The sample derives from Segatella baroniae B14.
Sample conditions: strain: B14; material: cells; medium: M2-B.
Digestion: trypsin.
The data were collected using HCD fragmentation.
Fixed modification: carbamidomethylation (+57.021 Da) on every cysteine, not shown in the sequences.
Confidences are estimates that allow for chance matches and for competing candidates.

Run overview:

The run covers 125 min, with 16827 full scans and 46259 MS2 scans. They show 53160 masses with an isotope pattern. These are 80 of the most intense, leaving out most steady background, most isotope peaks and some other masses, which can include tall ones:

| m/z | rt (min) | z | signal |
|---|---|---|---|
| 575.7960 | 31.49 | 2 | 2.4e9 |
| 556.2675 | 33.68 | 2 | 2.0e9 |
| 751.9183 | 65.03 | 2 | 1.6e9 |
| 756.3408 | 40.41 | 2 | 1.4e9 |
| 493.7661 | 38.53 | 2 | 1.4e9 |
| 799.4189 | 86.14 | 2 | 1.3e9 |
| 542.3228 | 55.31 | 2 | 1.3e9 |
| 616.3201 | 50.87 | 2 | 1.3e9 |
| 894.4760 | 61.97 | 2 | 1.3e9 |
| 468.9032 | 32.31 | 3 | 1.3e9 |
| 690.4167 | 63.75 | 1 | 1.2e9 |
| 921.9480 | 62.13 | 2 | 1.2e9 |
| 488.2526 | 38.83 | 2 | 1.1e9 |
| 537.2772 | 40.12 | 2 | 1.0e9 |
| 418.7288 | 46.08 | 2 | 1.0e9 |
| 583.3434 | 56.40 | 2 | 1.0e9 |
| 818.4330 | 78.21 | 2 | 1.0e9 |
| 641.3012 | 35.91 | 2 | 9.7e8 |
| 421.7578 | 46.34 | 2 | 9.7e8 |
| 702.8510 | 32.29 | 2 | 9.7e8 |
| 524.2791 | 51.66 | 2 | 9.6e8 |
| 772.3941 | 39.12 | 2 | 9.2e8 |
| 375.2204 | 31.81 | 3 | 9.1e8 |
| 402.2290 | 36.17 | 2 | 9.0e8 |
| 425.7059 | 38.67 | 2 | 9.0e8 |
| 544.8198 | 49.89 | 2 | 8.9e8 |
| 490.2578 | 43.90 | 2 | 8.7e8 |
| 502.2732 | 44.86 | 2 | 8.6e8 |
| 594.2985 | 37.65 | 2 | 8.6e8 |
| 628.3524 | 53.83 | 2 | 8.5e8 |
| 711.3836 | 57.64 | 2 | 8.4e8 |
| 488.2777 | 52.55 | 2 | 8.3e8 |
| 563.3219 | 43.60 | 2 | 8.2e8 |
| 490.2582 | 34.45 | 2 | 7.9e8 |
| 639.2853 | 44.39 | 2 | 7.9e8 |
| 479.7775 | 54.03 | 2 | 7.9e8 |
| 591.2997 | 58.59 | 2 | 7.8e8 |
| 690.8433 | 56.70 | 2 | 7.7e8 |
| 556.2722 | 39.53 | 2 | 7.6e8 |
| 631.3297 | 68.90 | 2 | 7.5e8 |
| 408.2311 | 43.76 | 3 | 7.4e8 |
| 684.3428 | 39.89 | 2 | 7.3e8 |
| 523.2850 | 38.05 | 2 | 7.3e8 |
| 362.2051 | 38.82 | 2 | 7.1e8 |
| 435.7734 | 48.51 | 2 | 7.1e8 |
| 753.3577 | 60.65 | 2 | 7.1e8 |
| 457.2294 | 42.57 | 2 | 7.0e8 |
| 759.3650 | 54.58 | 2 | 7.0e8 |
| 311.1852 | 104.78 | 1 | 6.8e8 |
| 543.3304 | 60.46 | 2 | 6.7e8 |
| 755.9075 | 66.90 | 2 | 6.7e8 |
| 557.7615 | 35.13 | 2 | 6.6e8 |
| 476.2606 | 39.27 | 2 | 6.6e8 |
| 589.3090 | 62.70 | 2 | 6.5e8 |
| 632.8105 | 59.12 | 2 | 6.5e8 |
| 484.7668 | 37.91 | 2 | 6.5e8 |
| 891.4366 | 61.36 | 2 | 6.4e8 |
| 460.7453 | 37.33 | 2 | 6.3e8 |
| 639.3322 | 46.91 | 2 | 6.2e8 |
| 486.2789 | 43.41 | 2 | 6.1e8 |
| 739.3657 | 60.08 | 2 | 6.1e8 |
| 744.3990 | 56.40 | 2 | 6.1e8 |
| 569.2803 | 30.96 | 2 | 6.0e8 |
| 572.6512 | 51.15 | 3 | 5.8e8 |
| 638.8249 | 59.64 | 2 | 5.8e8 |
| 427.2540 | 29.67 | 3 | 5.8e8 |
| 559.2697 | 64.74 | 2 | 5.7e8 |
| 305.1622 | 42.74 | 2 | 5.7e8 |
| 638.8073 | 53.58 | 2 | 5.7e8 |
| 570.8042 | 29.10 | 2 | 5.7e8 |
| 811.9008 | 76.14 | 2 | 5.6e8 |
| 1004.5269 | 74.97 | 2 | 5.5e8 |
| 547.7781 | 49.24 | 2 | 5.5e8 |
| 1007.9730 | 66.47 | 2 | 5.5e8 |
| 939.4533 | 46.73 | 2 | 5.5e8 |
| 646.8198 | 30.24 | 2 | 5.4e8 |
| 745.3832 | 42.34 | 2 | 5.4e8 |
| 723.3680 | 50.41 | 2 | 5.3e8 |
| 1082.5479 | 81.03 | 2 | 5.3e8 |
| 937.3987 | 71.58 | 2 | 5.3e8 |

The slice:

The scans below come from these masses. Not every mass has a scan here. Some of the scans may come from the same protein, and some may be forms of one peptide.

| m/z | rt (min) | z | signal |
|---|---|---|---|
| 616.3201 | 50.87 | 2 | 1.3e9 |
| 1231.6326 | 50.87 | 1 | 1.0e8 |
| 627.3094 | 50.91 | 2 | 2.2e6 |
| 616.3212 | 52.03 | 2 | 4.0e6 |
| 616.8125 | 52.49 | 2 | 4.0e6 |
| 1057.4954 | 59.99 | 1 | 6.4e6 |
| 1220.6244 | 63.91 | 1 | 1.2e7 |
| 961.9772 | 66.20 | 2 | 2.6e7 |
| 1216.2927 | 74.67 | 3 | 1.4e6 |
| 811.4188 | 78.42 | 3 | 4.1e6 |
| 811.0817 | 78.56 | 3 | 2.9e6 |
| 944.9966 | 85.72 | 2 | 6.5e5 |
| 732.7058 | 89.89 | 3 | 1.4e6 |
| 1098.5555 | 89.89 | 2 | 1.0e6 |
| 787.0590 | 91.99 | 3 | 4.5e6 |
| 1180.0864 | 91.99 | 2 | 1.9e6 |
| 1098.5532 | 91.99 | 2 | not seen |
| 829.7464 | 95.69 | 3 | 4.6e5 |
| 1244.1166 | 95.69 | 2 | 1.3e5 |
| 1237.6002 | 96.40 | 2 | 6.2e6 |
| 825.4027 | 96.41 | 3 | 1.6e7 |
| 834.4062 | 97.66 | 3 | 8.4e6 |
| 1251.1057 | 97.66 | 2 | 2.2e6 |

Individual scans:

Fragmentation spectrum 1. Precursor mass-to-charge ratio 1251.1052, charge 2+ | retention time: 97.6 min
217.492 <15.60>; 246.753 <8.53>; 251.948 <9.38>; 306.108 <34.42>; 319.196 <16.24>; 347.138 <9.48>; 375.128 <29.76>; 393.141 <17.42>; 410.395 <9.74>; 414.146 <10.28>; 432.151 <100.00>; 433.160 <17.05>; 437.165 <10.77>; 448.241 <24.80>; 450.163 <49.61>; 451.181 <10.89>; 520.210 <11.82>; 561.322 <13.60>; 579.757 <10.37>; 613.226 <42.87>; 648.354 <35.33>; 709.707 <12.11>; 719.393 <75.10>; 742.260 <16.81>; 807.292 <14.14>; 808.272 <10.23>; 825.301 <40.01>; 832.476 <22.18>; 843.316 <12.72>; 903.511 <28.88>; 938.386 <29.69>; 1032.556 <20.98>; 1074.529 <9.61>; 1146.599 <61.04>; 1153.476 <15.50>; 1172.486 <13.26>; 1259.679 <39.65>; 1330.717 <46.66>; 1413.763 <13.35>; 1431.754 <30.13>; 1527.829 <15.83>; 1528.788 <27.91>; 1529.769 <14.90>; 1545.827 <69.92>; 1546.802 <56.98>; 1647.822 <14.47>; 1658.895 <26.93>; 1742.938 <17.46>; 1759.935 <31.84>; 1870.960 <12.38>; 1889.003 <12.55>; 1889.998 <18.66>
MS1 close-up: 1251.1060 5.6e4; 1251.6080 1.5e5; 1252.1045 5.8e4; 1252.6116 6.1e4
Best candidate: (+27.99)-NYSGYETLNTALNEAIASLETAK
Confidence: strong, 90%
Matched peaks:
  306.11 b2
  319.20 y3
  375.13 b3-H2O
  393.14 b3
  432.15 b4-H2O
  437.17 int SGYE
  448.24 y4
  450.16 b4
  451.18 int GYET
  561.32 y5
  613.23 b5
  648.35 y6
  719.39 y7
  742.26 b6
  825.30 b7-H2O
  832.48 y8
  843.32 b7
  903.51 y9
  938.39 b8-H2O
  1032.56 y10
  1146.60 y11
  1153.48 b10-H2O
  1259.68 y12
  1330.72 y13
  1413.76 y14-H2O
  1431.75 y14
  1528.79 y15-NH3
  1545.83 y15
  1658.90 y16
  1742.94 y17-NH3
  1759.94 y17
  1870.96 y18-H2O
  1889.00 y18
  1890.00 y18 M+1

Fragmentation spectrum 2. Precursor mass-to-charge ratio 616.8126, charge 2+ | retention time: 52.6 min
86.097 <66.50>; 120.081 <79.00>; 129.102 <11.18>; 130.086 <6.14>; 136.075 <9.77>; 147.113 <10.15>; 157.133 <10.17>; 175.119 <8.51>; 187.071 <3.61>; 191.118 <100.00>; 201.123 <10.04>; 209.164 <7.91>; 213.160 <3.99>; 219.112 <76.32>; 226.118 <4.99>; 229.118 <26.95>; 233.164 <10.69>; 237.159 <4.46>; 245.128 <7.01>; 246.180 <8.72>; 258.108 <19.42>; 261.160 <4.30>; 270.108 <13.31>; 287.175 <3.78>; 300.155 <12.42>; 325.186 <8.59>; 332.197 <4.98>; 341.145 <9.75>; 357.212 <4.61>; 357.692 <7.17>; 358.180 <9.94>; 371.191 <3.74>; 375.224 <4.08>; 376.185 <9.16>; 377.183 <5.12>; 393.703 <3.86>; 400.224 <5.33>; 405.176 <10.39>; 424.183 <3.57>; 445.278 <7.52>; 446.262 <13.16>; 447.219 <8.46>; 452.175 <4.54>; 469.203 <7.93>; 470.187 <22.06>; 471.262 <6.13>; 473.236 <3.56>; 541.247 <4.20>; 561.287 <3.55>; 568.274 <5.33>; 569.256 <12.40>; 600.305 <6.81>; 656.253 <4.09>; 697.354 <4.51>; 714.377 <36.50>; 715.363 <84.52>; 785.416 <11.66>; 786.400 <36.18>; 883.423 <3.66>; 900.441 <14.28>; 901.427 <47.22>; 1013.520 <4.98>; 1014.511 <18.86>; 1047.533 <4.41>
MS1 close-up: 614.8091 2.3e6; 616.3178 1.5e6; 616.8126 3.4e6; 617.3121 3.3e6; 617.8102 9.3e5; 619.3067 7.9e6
Best candidate: AFIDAPGDAQ(+0.98)VK
Confidence: very strong, 99%
Matched peaks:
  86.10 L/I immonium
  120.08 F immonium
  129.10 y1-H2O
  130.09 y1-NH3
  147.11 y1
  187.07 int DA
  191.12 a2
  201.12 int ID-CO
  219.11 b2
  226.12 int APG
  229.12 int ID
  233.16 int FI-CO
  246.18 y2
  261.16 int FI
  270.11 int PGD
  300.16 int IDA
  332.20 b3
  341.15 int DAPG
  357.21 y3-H2O
  375.22 y3
  376.19 int FID
  393.70 y8^2
  446.26 y4
  447.22 b4
  470.19 int PGDAQ(+0.98)
  561.29 y5
  569.26 int PGDAQ(+0.98)V
  600.31 y6-H2O
  697.35 y7-H2O
  715.36 y7
  786.40 y8
  883.42 y9-H2O
  901.43 y9
  1014.51 y10

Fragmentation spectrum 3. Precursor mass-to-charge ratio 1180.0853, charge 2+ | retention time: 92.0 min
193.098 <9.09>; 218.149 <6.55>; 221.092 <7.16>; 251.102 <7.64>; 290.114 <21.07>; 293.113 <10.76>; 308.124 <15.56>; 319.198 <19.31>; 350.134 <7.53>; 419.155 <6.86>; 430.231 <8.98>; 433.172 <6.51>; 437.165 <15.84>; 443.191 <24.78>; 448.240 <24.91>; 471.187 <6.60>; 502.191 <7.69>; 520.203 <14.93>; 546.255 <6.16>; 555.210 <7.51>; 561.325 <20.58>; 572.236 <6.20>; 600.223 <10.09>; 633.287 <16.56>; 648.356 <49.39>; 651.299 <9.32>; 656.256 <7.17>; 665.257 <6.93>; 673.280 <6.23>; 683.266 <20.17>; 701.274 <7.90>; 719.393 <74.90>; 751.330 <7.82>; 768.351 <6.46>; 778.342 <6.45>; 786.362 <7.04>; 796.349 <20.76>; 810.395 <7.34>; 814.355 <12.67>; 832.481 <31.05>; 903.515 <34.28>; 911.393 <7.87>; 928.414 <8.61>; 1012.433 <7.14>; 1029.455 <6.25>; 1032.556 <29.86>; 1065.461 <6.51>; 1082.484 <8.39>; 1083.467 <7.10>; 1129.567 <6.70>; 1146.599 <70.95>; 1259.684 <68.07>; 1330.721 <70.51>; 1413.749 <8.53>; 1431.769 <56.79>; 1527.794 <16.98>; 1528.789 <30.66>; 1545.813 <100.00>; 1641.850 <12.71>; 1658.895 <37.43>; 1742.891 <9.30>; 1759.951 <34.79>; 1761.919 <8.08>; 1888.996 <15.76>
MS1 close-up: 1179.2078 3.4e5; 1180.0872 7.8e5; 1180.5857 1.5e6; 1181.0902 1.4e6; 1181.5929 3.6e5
Against scan 1, the neutral mass is about 142.04 Da lighter. Shared peaks include scan 1's y11, y12, y13, y14, y15, y16, y17 and y18. Shifted by that mass: that scan's b3 to 251.10 (b2 here), b4 to 308.12 (b3 here), b5 to 471.19 (b4 here), b7 to 701.27 (b6 here).
Best candidate: YSGYETLNTALNEAIASLETAK
Confidence: very strong, 99%
Matched peaks:
  193.10 int GY-CO
  218.15 y2
  221.09 int GY
  251.10 b2
  290.11 b3-H2O
  293.11 int YE
  308.12 b3
  319.20 y3
  350.13 int GYE
  430.23 y4-H2O
  437.17 int SGYE
  443.19 a4
  448.24 y4
  471.19 b4
  561.33 y5
  648.36 y6
  673.28 a6
  683.27 b6-H2O
  701.27 b6
  719.39 y7
  786.36 a7
  796.35 b7-H2O
  814.36 b7
  832.48 y8
  903.52 y9
  1012.43 b9-NH3
  1029.46 b9
  1032.56 y10
  1082.48 b10-H2O
  1083.47 b10-NH3
  1129.57 y11-NH3
  1146.60 y11
  1259.68 y12
  1330.72 y13
  1413.75 y14-H2O
  1431.77 y14
  1527.79 y15-H2O
  1528.79 y15-NH3
  1545.81 y15
  1658.90 y16
  1759.95 y17
  1889.00 y18

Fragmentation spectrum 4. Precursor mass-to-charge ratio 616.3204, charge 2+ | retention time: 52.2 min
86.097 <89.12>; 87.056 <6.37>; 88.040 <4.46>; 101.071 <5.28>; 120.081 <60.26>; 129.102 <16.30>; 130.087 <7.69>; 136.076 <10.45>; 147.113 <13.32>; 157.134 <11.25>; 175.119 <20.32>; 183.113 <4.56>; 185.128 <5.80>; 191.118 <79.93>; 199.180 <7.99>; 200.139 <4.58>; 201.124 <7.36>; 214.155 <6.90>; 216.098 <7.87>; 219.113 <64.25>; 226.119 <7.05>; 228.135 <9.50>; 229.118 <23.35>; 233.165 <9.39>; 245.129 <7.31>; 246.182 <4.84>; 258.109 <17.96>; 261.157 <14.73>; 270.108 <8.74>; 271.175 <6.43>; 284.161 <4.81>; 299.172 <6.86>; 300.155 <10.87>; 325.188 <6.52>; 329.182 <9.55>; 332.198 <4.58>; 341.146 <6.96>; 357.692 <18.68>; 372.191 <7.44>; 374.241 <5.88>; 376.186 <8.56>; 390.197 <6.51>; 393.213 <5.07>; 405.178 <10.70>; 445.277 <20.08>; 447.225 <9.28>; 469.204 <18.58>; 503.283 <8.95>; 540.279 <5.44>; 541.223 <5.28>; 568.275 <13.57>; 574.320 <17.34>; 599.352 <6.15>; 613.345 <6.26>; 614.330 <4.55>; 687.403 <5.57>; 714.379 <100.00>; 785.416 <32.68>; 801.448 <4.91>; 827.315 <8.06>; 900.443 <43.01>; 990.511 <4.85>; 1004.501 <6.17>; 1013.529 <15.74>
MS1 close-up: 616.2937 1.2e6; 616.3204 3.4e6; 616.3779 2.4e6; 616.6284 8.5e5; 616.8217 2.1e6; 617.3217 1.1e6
Relative to scan 2, the neutral mass is about 0.98 Da lighter. Shared peaks include scan 2's b2, b3, b4, y1 and y2. Shifted by that mass, divided by the ion's charge: scan 2's y3 to 374.24, y4 to 445.28, y7 to 714.38, y8 to 785.42, y8^2 to 393.21.
Best candidate: AFIDAPGDAQVK
Confidence: very strong, 99%
Matched peaks:
  86.10 L/I immonium
  88.04 D immonium
  101.07 Q immonium
  120.08 F immonium
  129.10 y1-H2O
  130.09 y1-NH3
  147.11 y1
  191.12 a2
  200.14 int QV-CO
  201.12 int ID-CO
  219.11 b2
  226.12 int APG
  228.14 int QV
  229.12 int ID
  246.18 y2
  270.11 int PGD
  299.17 int AQV
  300.16 int IDA
  332.20 b3
  341.15 int DAPG
  357.69 y7^2
  374.24 y3
  376.19 int FID
  393.21 y8^2
  445.28 y4
  447.23 b4
  469.20 int PGDAQ
  568.28 int PGDAQV
  714.38 y7
  785.42 y8
  900.44 y9
  1013.53 y10

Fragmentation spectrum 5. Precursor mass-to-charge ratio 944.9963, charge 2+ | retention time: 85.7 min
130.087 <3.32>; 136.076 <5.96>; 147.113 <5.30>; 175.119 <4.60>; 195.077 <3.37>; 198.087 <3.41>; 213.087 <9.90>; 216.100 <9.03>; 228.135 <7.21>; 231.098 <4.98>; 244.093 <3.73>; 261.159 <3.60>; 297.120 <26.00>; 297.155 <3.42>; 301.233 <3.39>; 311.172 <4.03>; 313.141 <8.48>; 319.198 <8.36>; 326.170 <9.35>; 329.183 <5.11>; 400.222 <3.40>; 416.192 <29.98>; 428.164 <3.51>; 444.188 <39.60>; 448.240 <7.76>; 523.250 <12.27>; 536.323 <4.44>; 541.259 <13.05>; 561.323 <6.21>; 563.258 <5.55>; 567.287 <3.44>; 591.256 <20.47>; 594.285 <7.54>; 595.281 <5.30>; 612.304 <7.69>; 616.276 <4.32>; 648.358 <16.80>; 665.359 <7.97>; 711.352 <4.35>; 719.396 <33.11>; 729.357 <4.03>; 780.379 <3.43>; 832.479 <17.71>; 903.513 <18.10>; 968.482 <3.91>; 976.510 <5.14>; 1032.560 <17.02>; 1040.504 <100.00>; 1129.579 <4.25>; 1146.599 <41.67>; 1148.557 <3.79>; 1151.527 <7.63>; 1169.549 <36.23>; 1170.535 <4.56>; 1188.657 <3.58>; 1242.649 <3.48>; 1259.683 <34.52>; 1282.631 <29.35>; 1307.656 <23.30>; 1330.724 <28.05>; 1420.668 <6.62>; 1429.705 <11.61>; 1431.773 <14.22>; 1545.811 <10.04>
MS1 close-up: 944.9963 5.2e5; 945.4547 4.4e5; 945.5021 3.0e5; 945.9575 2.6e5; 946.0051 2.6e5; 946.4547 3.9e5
Against scan 3, the neutral mass is about 470.18 Da lighter. The peaks in common include that scan's y8, y9, y10, y11, y12, y13, y14 and y15. Shifted by that mass: that scan's b6 to 231.10 (b2 here).
Best candidate: ETLNTALNEAIASLETAK
Confidence: very strong, 99%
Matched peaks:
  130.09 y1-NH3
  147.11 y1
  198.09 int NT-H2O
  213.09 b2-H2O
  216.10 int NT
  228.14 int LN
  231.10 b2
  244.09 int NE
  311.17 int TLN-H2O
  319.20 y3
  326.17 b3-H2O
  329.18 int TLN
  400.22 int LNTA
  448.24 y4
  541.26 b5-H2O
  561.32 y5
  612.30 b6-H2O
  648.36 y6
  719.40 y7
  832.48 y8
  903.51 y9
  1032.56 y10
  1129.58 y11-NH3
  1146.60 y11
  1242.65 y12-NH3
  1259.68 y12
  1330.72 y13
  1431.77 y14
  1545.81 y15

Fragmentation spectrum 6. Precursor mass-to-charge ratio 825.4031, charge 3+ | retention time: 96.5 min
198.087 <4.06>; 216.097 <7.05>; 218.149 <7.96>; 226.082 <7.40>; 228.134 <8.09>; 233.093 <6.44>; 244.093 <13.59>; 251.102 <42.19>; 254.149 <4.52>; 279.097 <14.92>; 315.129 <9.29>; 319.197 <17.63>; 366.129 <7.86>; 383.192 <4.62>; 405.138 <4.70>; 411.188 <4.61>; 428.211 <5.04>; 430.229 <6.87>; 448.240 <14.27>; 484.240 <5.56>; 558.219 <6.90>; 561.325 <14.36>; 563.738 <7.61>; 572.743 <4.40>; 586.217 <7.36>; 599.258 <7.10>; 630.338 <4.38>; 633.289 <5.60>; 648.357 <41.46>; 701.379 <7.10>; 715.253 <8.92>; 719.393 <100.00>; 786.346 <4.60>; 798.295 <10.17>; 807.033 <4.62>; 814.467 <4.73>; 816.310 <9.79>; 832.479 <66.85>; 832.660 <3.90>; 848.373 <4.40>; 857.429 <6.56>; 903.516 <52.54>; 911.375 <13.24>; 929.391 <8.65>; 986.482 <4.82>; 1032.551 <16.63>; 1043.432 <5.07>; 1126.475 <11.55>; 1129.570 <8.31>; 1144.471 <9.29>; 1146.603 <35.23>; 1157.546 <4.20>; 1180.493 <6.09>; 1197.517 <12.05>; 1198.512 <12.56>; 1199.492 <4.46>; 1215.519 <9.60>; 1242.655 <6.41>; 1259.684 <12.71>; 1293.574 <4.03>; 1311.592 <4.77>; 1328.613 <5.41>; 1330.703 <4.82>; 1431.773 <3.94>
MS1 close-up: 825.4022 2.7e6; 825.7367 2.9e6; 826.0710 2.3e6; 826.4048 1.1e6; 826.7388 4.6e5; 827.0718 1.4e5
Compared with scan 1, the neutral mass is about 27.01 Da lighter. Recurring here: scan 1's y7, y8, y9, y10, y11, y12, y13 and y14. Shifted by that mass: that scan's b2 to 279.10, b3 to 366.13, b5 to 586.22, b6 to 715.25, b7 to 816.31.
Best candidate: N(+0.98)YSGYETLNTALNEAIASLETAK
Confidence: very strong, 99%
Matched peaks:
  198.09 int NT-H2O
  216.10 int NT
  218.15 y2
  226.08 int NE-H2O
  228.13 int LN
  244.09 int NE
  251.10 a2
  279.10 b2
  315.13 int NEA
  319.20 y3
  366.13 b3
  405.14 b4-H2O
  428.21 int ALNE
  430.23 y4-H2O
  448.24 y4
  558.22 a5
  561.33 y5
  586.22 b5
  630.34 y12^2
  648.36 y6
  701.38 y7-H2O
  715.25 b6
  719.39 y7
  798.30 b7-H2O
  814.47 y8-H2O
  816.31 b7
  832.48 y8
  903.52 y9
  911.38 b8-H2O
  929.39 b8
  1032.55 y10
  1043.43 b9
  1126.48 b10-H2O
  1129.57 y11-NH3
  1144.47 b10
  1146.60 y11
  1197.52 b11-H2O
  1198.51 b11-H2O M+1
  1215.52 b11
  1242.66 y12-NH3
  1259.68 y12
  1311.59 b12-NH3
  1328.61 b12
  1330.70 y13
  1431.77 y14

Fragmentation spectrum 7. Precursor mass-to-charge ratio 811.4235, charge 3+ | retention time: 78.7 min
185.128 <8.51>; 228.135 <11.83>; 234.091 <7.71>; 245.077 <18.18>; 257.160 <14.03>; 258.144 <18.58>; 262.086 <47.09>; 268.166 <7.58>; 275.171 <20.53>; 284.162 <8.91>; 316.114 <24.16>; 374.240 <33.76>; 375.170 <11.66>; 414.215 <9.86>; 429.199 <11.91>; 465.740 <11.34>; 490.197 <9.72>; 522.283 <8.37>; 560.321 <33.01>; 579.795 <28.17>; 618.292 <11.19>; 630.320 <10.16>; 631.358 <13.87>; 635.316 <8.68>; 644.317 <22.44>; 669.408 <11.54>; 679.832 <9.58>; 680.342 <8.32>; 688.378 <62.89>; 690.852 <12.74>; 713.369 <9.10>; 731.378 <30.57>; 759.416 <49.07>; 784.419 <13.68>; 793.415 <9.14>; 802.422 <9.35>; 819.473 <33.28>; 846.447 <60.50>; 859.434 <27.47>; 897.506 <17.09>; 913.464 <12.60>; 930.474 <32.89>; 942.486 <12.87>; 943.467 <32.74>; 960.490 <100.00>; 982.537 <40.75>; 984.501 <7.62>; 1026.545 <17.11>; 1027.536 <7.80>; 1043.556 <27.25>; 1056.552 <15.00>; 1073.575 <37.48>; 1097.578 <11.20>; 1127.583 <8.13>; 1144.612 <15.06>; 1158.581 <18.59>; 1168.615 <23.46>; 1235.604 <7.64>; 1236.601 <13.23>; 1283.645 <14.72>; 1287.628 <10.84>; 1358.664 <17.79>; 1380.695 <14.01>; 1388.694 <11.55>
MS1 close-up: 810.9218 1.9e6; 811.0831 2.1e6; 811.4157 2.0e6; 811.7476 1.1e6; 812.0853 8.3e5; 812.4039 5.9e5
Best candidate: TCIDKIQALDEALNSAGAWVQK at M+1
Confidence: strong, 90%
Matched peaks:
  185.13 int AL
  228.14 int LN
  234.09 a2
  245.08 int DE
  257.16 y2-H2O
  258.14 y2-NH3
  262.09 b2
  275.17 y2
  316.11 int DEA
  374.24 y3
  375.17 b3
  414.22 int WVQ
  429.20 int ALDE
  465.74 b8^2
  490.20 b4
  522.28 b9^2
  560.32 y4
  579.80 b10^2
  618.29 b5
  631.36 y5
  635.32 b11-H2O^2
  644.32 b11^2
  679.83 b12^2
  688.38 y6
  713.37 b6-H2O
  731.38 b6
  759.42 y7
  846.45 y8
  859.43 b7
  930.47 b8
  942.49 y9-H2O
  943.47 y9-NH3
  960.49 y9
  1043.56 b9
  1056.55 y10-NH3
  1073.58 y10
  1127.58 y11-NH3
  1144.61 y11
  1158.58 b10
  1287.63 b11
  1358.66 b12
  1388.69 y13

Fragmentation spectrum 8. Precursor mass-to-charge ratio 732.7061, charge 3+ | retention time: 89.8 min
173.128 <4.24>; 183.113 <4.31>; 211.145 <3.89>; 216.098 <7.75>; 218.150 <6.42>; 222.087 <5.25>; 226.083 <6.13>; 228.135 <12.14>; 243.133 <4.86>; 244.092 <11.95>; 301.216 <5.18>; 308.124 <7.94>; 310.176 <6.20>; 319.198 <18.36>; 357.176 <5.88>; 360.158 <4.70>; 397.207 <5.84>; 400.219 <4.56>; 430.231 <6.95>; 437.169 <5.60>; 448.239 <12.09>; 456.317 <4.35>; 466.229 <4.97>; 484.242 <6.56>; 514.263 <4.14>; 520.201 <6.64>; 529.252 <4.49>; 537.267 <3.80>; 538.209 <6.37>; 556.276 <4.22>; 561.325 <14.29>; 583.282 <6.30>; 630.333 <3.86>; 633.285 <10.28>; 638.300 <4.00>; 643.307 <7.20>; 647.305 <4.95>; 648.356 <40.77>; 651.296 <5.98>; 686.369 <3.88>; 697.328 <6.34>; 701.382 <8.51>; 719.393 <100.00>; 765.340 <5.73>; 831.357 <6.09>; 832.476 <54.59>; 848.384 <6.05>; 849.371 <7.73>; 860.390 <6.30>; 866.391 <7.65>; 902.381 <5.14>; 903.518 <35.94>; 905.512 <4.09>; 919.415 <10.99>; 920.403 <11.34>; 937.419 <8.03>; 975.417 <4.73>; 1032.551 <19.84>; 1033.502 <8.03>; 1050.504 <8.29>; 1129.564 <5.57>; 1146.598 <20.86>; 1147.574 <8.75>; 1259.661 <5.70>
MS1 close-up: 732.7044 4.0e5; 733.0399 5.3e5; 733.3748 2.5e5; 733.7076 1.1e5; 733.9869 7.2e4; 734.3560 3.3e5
Compared with scan 3, the neutral mass is about 163.06 Da lighter. Recurring here: scan 3's y4, y5, y6, y7, y8, y9, y10 and y11. Moved by the same mass: scan 3's b4 to 308.12 (b3 here), b6 to 538.21 (b5 here), b7 to 651.30 (b6 here), b9 to 866.39 (b8 here).
Best candidate: SGYETLNTALNEAIASLETAK
Confidence: very strong, 99%
Matched peaks:
  216.10 int NT
  218.15 y2
  226.08 int NE-H2O
  228.14 int LN
  243.13 int LE
  244.09 int NE
  308.12 b3
  319.20 y3
  357.18 int LNE
  400.22 int LNTA
  430.23 y4-H2O
  437.17 b4
  448.24 y4
  520.20 b5-H2O
  538.21 b5
  561.33 y5
  630.33 y18^3
  633.29 b6-H2O
  648.36 y6
  651.30 b6
  701.38 y7-H2O
  719.39 y7
  765.34 b7
  832.48 y8
  848.38 b8-H2O
  849.37 b8-NH3
  866.39 b8
  903.52 y9
  919.42 b9-H2O
  920.40 b9-NH3
  937.42 b9
  1032.55 y10
  1050.50 b10
  1129.56 y11-NH3
  1146.60 y11

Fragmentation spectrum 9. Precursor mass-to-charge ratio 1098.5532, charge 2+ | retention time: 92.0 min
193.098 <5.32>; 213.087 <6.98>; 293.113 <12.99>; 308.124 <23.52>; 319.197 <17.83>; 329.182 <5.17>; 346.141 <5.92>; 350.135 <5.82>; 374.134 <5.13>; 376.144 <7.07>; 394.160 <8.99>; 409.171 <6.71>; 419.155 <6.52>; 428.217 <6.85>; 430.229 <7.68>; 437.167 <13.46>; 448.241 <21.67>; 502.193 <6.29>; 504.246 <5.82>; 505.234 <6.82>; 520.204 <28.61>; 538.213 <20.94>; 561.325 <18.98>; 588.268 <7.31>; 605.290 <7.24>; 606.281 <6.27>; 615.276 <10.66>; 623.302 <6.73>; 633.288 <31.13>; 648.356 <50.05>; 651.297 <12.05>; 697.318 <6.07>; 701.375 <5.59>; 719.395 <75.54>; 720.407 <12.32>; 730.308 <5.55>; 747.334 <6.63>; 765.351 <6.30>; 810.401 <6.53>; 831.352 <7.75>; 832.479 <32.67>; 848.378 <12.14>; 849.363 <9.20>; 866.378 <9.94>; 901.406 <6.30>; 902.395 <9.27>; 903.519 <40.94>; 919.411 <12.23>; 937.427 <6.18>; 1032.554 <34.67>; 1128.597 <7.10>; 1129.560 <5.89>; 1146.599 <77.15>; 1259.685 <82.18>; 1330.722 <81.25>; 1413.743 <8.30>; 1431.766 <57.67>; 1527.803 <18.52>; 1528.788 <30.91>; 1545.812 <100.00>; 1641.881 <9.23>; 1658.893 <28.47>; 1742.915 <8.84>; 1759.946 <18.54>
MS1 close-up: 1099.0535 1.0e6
The same neutral mass as scan 8, at another charge, but 2 min later. Recurring here: scan 8's y4, y5, y6, y7, y8, y9, y10 and y11.
Best candidate: SGYETLNTALNEAIASLETAK
Confidence: very strong, 99%
Matched peaks:
  293.11 int YE
  308.12 b3
  319.20 y3
  329.18 int TLN
  350.14 int GYE
  394.16 int YET
  409.17 a4
  419.16 b4-H2O
  428.22 int ALNE
  430.23 y4-H2O
  437.17 b4
  448.24 y4
  520.20 b5-H2O
  538.21 b5
  561.33 y5
  623.30 a6
  633.29 b6-H2O
  648.36 y6
  651.30 b6
  719.40 y7
  747.33 b7-H2O
  832.48 y8
  848.38 b8-H2O
  849.36 b8-NH3
  903.52 y9
  919.41 b9-H2O
  937.43 b9
  1032.55 y10
  1128.60 y11-H2O
  1146.60 y11
  1259.69 y12
  1330.72 y13
  1431.77 y14
  1527.80 y15-H2O
  1528.79 y15-NH3
  1545.81 y15
  1641.88 y16-NH3
  1658.89 y16
  1742.92 y17-NH3
  1759.95 y17

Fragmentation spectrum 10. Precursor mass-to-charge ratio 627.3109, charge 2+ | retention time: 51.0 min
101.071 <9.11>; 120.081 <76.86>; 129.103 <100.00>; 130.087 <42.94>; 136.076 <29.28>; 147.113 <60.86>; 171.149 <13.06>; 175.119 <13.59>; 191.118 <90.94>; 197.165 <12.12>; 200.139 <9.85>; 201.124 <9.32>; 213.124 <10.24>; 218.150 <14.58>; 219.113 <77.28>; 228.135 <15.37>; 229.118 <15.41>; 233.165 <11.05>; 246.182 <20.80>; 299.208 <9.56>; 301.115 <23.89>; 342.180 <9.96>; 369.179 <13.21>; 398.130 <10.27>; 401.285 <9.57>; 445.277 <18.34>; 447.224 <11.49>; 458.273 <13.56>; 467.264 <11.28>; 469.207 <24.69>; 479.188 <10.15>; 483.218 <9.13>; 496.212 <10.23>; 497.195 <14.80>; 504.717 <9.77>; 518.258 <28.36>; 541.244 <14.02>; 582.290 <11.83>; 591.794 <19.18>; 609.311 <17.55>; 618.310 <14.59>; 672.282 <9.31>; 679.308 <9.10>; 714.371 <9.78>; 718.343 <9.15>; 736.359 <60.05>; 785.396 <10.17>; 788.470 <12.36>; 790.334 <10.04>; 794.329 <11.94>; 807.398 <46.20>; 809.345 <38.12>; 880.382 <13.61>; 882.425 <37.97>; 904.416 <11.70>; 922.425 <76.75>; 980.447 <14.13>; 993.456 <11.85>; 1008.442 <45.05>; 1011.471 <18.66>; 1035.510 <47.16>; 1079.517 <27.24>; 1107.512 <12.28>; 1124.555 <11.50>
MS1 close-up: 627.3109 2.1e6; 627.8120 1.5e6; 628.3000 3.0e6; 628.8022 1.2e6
Relative to scan 4, the neutral mass is about 21.98 Da heavier. The peaks in common include scan 4's b2, b4, y1, y2 and y4. Shifted by that mass: that scan's y7 to 736.36, y8 to 807.40, y9 to 922.43, y10 to 1035.51.
Best candidate: AFIDAPGDAQVK plus a sodium ion in place of a proton (+21.982 Da), site not determined
Confidence: strong, 90%
Matched peaks:
  101.07 Q immonium
  120.08 F immonium
  129.10 y1-H2O
  130.09 y1-NH3
  147.11 y1
  191.12 a2
  200.14 int QV-CO
  201.12 int ID-CO
  219.11 b2
  228.14 int QV
  229.12 int ID
  246.18 y2
  445.28 y4
  447.22 b4
  518.26 b5
  582.29 y5
  591.79 y11^2
  618.31 p-H2O^2
  736.36 y7
  807.40 y8
  809.35 b8
  880.38 b9
  904.42 y9-H2O
  922.43 y9
  980.45 a10
  1008.44 b10
  1035.51 y10
  1079.52 a11
  1107.51 b11

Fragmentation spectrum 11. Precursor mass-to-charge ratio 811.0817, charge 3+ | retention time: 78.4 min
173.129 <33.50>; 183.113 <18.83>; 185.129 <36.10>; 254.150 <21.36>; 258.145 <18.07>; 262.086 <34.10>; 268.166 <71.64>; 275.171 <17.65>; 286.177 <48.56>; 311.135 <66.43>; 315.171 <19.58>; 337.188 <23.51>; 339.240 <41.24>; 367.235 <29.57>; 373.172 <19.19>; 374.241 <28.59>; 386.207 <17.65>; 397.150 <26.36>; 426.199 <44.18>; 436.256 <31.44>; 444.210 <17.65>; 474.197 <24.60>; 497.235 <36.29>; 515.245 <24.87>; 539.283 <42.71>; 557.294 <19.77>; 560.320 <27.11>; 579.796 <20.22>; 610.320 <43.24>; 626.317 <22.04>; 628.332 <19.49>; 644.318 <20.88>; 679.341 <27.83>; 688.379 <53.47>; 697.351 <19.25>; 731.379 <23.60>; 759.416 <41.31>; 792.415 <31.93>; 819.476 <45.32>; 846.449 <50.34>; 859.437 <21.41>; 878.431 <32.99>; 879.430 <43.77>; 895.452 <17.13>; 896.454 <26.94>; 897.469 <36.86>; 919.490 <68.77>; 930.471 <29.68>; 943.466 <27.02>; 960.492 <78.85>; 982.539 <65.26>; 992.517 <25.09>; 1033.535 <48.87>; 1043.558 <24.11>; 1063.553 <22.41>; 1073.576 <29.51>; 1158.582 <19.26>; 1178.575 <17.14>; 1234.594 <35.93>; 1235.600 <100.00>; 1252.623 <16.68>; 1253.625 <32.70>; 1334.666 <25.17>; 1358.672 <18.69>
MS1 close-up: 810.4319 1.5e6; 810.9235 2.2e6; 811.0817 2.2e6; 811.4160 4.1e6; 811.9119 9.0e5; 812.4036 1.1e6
Best candidate: TCIDKIQALDEALNSAGAWVQK
Confidence: very strong, 99%
Matched peaks:
  258.15 y2-NH3
  262.09 b2
  275.17 y2
  374.24 y3
  386.21 int ALNS
  560.32 y4
  579.80 b10^2
  628.33 y12-H2O^2
  644.32 b11^2
  688.38 y6
  731.38 b6
  759.42 y7
  846.45 y8
  859.44 b7
  930.47 b8
  943.47 y9-NH3
  960.49 y9
  1043.56 b9
  1073.58 y10
  1158.58 b10
  1358.67 b12

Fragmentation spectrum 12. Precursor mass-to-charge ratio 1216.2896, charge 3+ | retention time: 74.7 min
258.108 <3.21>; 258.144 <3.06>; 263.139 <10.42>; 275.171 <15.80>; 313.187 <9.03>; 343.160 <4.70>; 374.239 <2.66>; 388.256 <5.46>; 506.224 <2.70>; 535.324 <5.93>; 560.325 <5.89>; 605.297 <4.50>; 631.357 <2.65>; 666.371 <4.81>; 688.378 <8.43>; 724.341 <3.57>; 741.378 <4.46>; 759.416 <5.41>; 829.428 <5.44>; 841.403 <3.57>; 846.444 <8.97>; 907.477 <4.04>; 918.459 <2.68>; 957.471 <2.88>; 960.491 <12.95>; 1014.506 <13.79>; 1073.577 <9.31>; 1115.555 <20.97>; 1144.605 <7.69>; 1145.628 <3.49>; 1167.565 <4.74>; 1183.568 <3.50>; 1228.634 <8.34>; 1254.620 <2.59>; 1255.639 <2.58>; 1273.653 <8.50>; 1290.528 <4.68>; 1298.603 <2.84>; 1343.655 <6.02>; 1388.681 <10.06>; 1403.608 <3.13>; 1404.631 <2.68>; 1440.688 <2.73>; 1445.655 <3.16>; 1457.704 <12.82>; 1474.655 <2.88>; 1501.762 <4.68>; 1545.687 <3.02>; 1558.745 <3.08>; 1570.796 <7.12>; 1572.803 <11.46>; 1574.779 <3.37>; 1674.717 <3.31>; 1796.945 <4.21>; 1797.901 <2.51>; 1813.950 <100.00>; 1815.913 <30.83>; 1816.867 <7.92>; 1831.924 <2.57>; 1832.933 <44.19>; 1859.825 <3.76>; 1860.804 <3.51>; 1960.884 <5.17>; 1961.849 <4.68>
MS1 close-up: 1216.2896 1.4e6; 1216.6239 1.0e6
Best candidate: AFIDAPGDAQVKTCIDKIQALDEALNSAGAWVQK at M+3
Confidence: strong, 90%
Matched peaks:
  258.14 y2-NH3
  275.17 y2
  313.19 int IQA
  374.24 y3
  560.33 y4
  631.36 y5
  688.38 y6
  759.42 y7
  829.43 y8-NH3
  846.44 y8
  907.48 y17^2
  960.49 y9
  1073.58 y10
  1144.61 y11
  1255.64 y12-H2O
  1273.65 y12
  1388.68 y13
  1501.76 y14
  1572.80 y15
  1813.95 y17

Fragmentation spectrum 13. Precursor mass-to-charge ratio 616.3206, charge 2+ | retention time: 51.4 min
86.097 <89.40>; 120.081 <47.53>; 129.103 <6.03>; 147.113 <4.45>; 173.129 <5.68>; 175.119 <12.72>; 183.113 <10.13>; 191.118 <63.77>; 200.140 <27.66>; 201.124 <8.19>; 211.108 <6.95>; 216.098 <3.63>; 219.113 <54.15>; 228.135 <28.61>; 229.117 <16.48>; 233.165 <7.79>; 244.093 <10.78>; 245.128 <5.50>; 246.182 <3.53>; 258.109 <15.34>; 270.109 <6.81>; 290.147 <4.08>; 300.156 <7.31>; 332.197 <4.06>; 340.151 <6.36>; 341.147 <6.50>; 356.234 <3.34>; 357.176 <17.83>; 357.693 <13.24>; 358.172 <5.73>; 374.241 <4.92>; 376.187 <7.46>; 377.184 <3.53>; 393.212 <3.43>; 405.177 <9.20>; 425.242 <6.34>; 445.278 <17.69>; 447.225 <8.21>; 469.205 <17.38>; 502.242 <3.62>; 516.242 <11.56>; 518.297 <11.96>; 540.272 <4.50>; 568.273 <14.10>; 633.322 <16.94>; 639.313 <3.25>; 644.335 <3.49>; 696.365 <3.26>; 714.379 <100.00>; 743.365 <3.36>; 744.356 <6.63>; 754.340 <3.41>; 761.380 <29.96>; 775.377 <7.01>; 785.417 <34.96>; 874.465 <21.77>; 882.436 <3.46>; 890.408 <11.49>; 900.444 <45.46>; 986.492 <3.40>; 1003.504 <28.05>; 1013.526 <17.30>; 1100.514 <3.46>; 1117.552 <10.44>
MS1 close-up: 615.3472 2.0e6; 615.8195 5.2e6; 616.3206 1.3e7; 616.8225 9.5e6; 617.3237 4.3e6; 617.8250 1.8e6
Same precursor as scan 4. Recurring here: scan 4's y3, y4, y7, y7^2, y8, y8^2, y9 and y10.
Best candidate: AFIDAPGDAQVK
Confidence: very strong, 99%
Matched peaks:
  86.10 L/I immonium
  120.08 F immonium
  129.10 y1-H2O
  147.11 y1
  191.12 a2
  200.14 int QV-CO
  201.12 int ID-CO
  219.11 b2
  228.14 int QV
  229.12 int ID
  244.09 int GDA
  246.18 y2
  270.11 int PGD
  300.16 int IDA
  332.20 b3
  341.15 int DAPG
  357.69 y7^2
  374.24 y3
  376.19 int FID
  393.21 y8^2
  445.28 y4
  447.23 b4
  469.21 int PGDAQ
  568.27 int PGDAQV
  696.37 y7-H2O
  714.38 y7
  785.42 y8
  882.44 y9-H2O
  900.44 y9
  1013.53 y10

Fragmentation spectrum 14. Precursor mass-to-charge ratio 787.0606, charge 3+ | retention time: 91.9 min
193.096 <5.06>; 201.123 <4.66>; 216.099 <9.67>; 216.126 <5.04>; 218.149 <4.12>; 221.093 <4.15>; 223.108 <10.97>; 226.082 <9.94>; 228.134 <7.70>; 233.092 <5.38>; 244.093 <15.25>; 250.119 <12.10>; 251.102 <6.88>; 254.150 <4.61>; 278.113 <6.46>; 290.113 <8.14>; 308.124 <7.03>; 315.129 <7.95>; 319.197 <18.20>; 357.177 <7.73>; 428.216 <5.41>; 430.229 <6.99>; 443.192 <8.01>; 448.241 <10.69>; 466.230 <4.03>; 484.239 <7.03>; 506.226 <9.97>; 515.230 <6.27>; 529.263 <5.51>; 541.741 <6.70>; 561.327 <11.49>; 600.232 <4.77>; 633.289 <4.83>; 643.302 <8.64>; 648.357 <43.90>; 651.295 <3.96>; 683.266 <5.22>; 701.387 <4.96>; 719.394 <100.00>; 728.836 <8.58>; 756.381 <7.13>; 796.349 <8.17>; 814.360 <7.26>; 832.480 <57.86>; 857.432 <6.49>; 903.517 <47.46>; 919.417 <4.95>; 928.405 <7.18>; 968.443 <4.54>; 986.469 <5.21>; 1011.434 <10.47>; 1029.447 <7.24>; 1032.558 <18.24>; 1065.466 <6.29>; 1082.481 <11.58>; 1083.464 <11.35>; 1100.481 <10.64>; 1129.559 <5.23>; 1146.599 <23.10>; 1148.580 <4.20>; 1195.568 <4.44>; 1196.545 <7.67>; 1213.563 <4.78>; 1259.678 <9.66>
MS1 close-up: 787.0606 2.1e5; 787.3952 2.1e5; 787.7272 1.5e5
Same neutral mass as scan 3, in a different charge state and at about the same time. Shared peaks include scan 3's y5, y6, y7, y8, y9, y10, y11 and y12.
Best candidate: YSGYETLNTALNEAIASLETAK
Confidence: very strong, 99%
Matched peaks:
  193.10 int GY-CO
  201.12 y2-NH3
  216.10 int NT
  218.15 y2
  221.09 int GY
  223.11 a2
  226.08 int NE-H2O
  228.13 int LN
  233.09 b2-H2O
  244.09 int NE
  251.10 b2
  290.11 b3-H2O
  308.12 b3
  315.13 int NEA
  319.20 y3
  357.18 int LNE
  428.22 int ALNE
  430.23 y4-H2O
  448.24 y4
  561.33 y5
  600.23 b5
  648.36 y6
  683.27 b6-H2O
  701.39 y7-H2O
  719.39 y7
  796.35 b7-H2O
  814.36 b7
  832.48 y8
  903.52 y9
  928.41 b8
  1011.43 b9-H2O
  1029.45 b9
  1032.56 y10
  1082.48 b10-H2O
  1083.46 b10-NH3
  1100.48 b10
  1129.56 y11-NH3
  1146.60 y11
  1195.57 b11-H2O
  1196.55 b11-NH3
  1213.56 b11
  1259.68 y12

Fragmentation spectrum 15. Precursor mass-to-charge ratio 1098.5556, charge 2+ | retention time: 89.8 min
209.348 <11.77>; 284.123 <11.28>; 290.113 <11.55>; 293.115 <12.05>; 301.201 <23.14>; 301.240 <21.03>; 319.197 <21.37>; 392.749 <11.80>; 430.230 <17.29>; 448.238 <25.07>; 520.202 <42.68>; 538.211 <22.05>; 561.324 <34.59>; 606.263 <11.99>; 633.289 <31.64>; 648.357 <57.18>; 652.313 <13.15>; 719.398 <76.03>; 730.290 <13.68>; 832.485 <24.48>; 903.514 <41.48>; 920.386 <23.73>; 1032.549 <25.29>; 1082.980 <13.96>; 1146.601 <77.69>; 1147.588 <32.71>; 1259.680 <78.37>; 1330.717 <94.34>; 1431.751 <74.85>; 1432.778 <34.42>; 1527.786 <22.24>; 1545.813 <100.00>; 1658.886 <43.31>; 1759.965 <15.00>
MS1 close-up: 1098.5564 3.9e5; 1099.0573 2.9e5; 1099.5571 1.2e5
Same neutral mass as scan 8, at another charge and at about the same time. Recurring here: that scan's y4, y5, y6, y7, y8, y9, y10 and y11.
Best candidate: SGYETLNTALNEAIASLETAK
Confidence: very strong, 99%
Matched peaks:
  290.11 b3-H2O
  293.12 int YE
  319.20 y3
  430.23 y4-H2O
  448.24 y4
  520.20 b5-H2O
  538.21 b5
  561.32 y5
  633.29 b6-H2O
  648.36 y6
  719.40 y7
  832.49 y8
  903.51 y9
  920.39 b9-NH3
  1032.55 y10
  1146.60 y11
  1259.68 y12
  1330.72 y13
  1431.75 y14
  1527.79 y15-H2O
  1545.81 y15
  1658.89 y16
  1759.97 y17

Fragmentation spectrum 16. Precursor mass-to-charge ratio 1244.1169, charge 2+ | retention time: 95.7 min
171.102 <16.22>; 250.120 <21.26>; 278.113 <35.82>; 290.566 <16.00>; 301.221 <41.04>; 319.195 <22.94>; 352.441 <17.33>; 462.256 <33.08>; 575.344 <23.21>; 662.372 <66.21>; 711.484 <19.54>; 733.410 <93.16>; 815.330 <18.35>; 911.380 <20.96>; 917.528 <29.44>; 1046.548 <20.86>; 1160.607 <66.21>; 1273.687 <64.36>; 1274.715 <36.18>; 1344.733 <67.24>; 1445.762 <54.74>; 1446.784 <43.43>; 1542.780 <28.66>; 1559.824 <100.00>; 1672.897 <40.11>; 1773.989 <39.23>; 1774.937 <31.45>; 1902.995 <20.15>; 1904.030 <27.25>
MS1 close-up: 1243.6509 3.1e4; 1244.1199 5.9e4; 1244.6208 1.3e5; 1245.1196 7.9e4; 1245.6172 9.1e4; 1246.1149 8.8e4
Relative to scan 3, this peptide measures about 128.06 Da heavier. Recurring here: scan 3's y3. Shifted by that mass: scan 3's y10 to 1160.61 (y11 here), y14 to 1559.82 (y15 here).
Best candidate: NYSGYETLNTALNEAIASLE(+14.02)TAK
Confidence: strong, 90%
Matched peaks:
  250.12 a2
  278.11 b2
  319.20 y3
  462.26 y4
  575.34 y5
  662.37 y6
  733.41 y7
  815.33 b7
  911.38 b8-NH3
  917.53 y9
  1160.61 y11
  1273.69 y12
  1344.73 y13
  1445.76 y14
  1542.78 y15-NH3
  1559.82 y15
  1672.90 y16
  1773.99 y17
  1903.00 y18

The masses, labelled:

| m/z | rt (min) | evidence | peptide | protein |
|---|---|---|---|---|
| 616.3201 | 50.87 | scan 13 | AFIDAPGDAQVK | Putative lipoprotein (D8DZR1) |
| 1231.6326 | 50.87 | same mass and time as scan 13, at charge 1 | AFIDAPGDAQVK | Putative lipoprotein (D8DZR1) |
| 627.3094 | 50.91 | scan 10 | AFIDAPGDAQVK + a sodium ion in place of a proton (+21.982 Da) (site open) | Putative lipoprotein (D8DZR1) |
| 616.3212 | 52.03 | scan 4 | AFIDAPGDAQVK | Putative lipoprotein (D8DZR1) |
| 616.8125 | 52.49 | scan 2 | AFIDAPGDAQ(+0.98)VK | Putative lipoprotein (D8DZR1) |
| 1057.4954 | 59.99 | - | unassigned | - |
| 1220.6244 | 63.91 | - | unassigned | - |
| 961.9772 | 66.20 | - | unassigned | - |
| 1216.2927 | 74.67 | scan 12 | AFIDAPGDAQVKTCIDKIQALDEALNSAGAWVQK at M+3 | Putative lipoprotein (D8DZR1) |
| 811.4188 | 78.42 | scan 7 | TCIDKIQALDEALNSAGAWVQK at M+1 | Putative lipoprotein (D8DZR1) |
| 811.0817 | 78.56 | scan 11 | TCIDKIQALDEALNSAGAWVQK | Putative lipoprotein (D8DZR1) |
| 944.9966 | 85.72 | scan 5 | ETLNTALNEAIASLETAK | Putative lipoprotein (D8DZR1) |
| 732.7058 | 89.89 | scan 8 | SGYETLNTALNEAIASLETAK | Putative lipoprotein (D8DZR1) |
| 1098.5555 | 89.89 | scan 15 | SGYETLNTALNEAIASLETAK | Putative lipoprotein (D8DZR1) |
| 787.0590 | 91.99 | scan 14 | YSGYETLNTALNEAIASLETAK | Putative lipoprotein (D8DZR1) |
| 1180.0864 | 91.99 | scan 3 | YSGYETLNTALNEAIASLETAK | Putative lipoprotein (D8DZR1) |
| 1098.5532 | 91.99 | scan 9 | SGYETLNTALNEAIASLETAK | Putative lipoprotein (D8DZR1) |
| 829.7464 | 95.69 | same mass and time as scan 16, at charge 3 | NYSGYETLNTALNEAIASLE(+14.02)TAK | Putative lipoprotein (D8DZR1) |
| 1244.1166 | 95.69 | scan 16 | NYSGYETLNTALNEAIASLE(+14.02)TAK | Putative lipoprotein (D8DZR1) |
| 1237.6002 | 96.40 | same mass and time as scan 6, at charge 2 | N(+0.98)YSGYETLNTALNEAIASLETAK | Putative lipoprotein (D8DZR1) |
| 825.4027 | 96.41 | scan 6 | N(+0.98)YSGYETLNTALNEAIASLETAK | Putative lipoprotein (D8DZR1) |
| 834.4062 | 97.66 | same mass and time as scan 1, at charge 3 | (+27.99)-NYSGYETLNTALNEAIASLETAK | Putative lipoprotein (D8DZR1) |
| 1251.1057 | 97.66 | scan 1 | (+27.99)-NYSGYETLNTALNEAIASLETAK | Putative lipoprotein (D8DZR1) |

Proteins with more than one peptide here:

- Scans 1, 2, 3, 4, 5, 6, 7, 8, 9, 10, 11, 12, 13, 14, 15 and 16: 7 peptides of Putative lipoprotein (PBR_0668, D8DZR1, Segatella baroniae). These scans cover residues 370-392 and 397-430 of its 434 residues.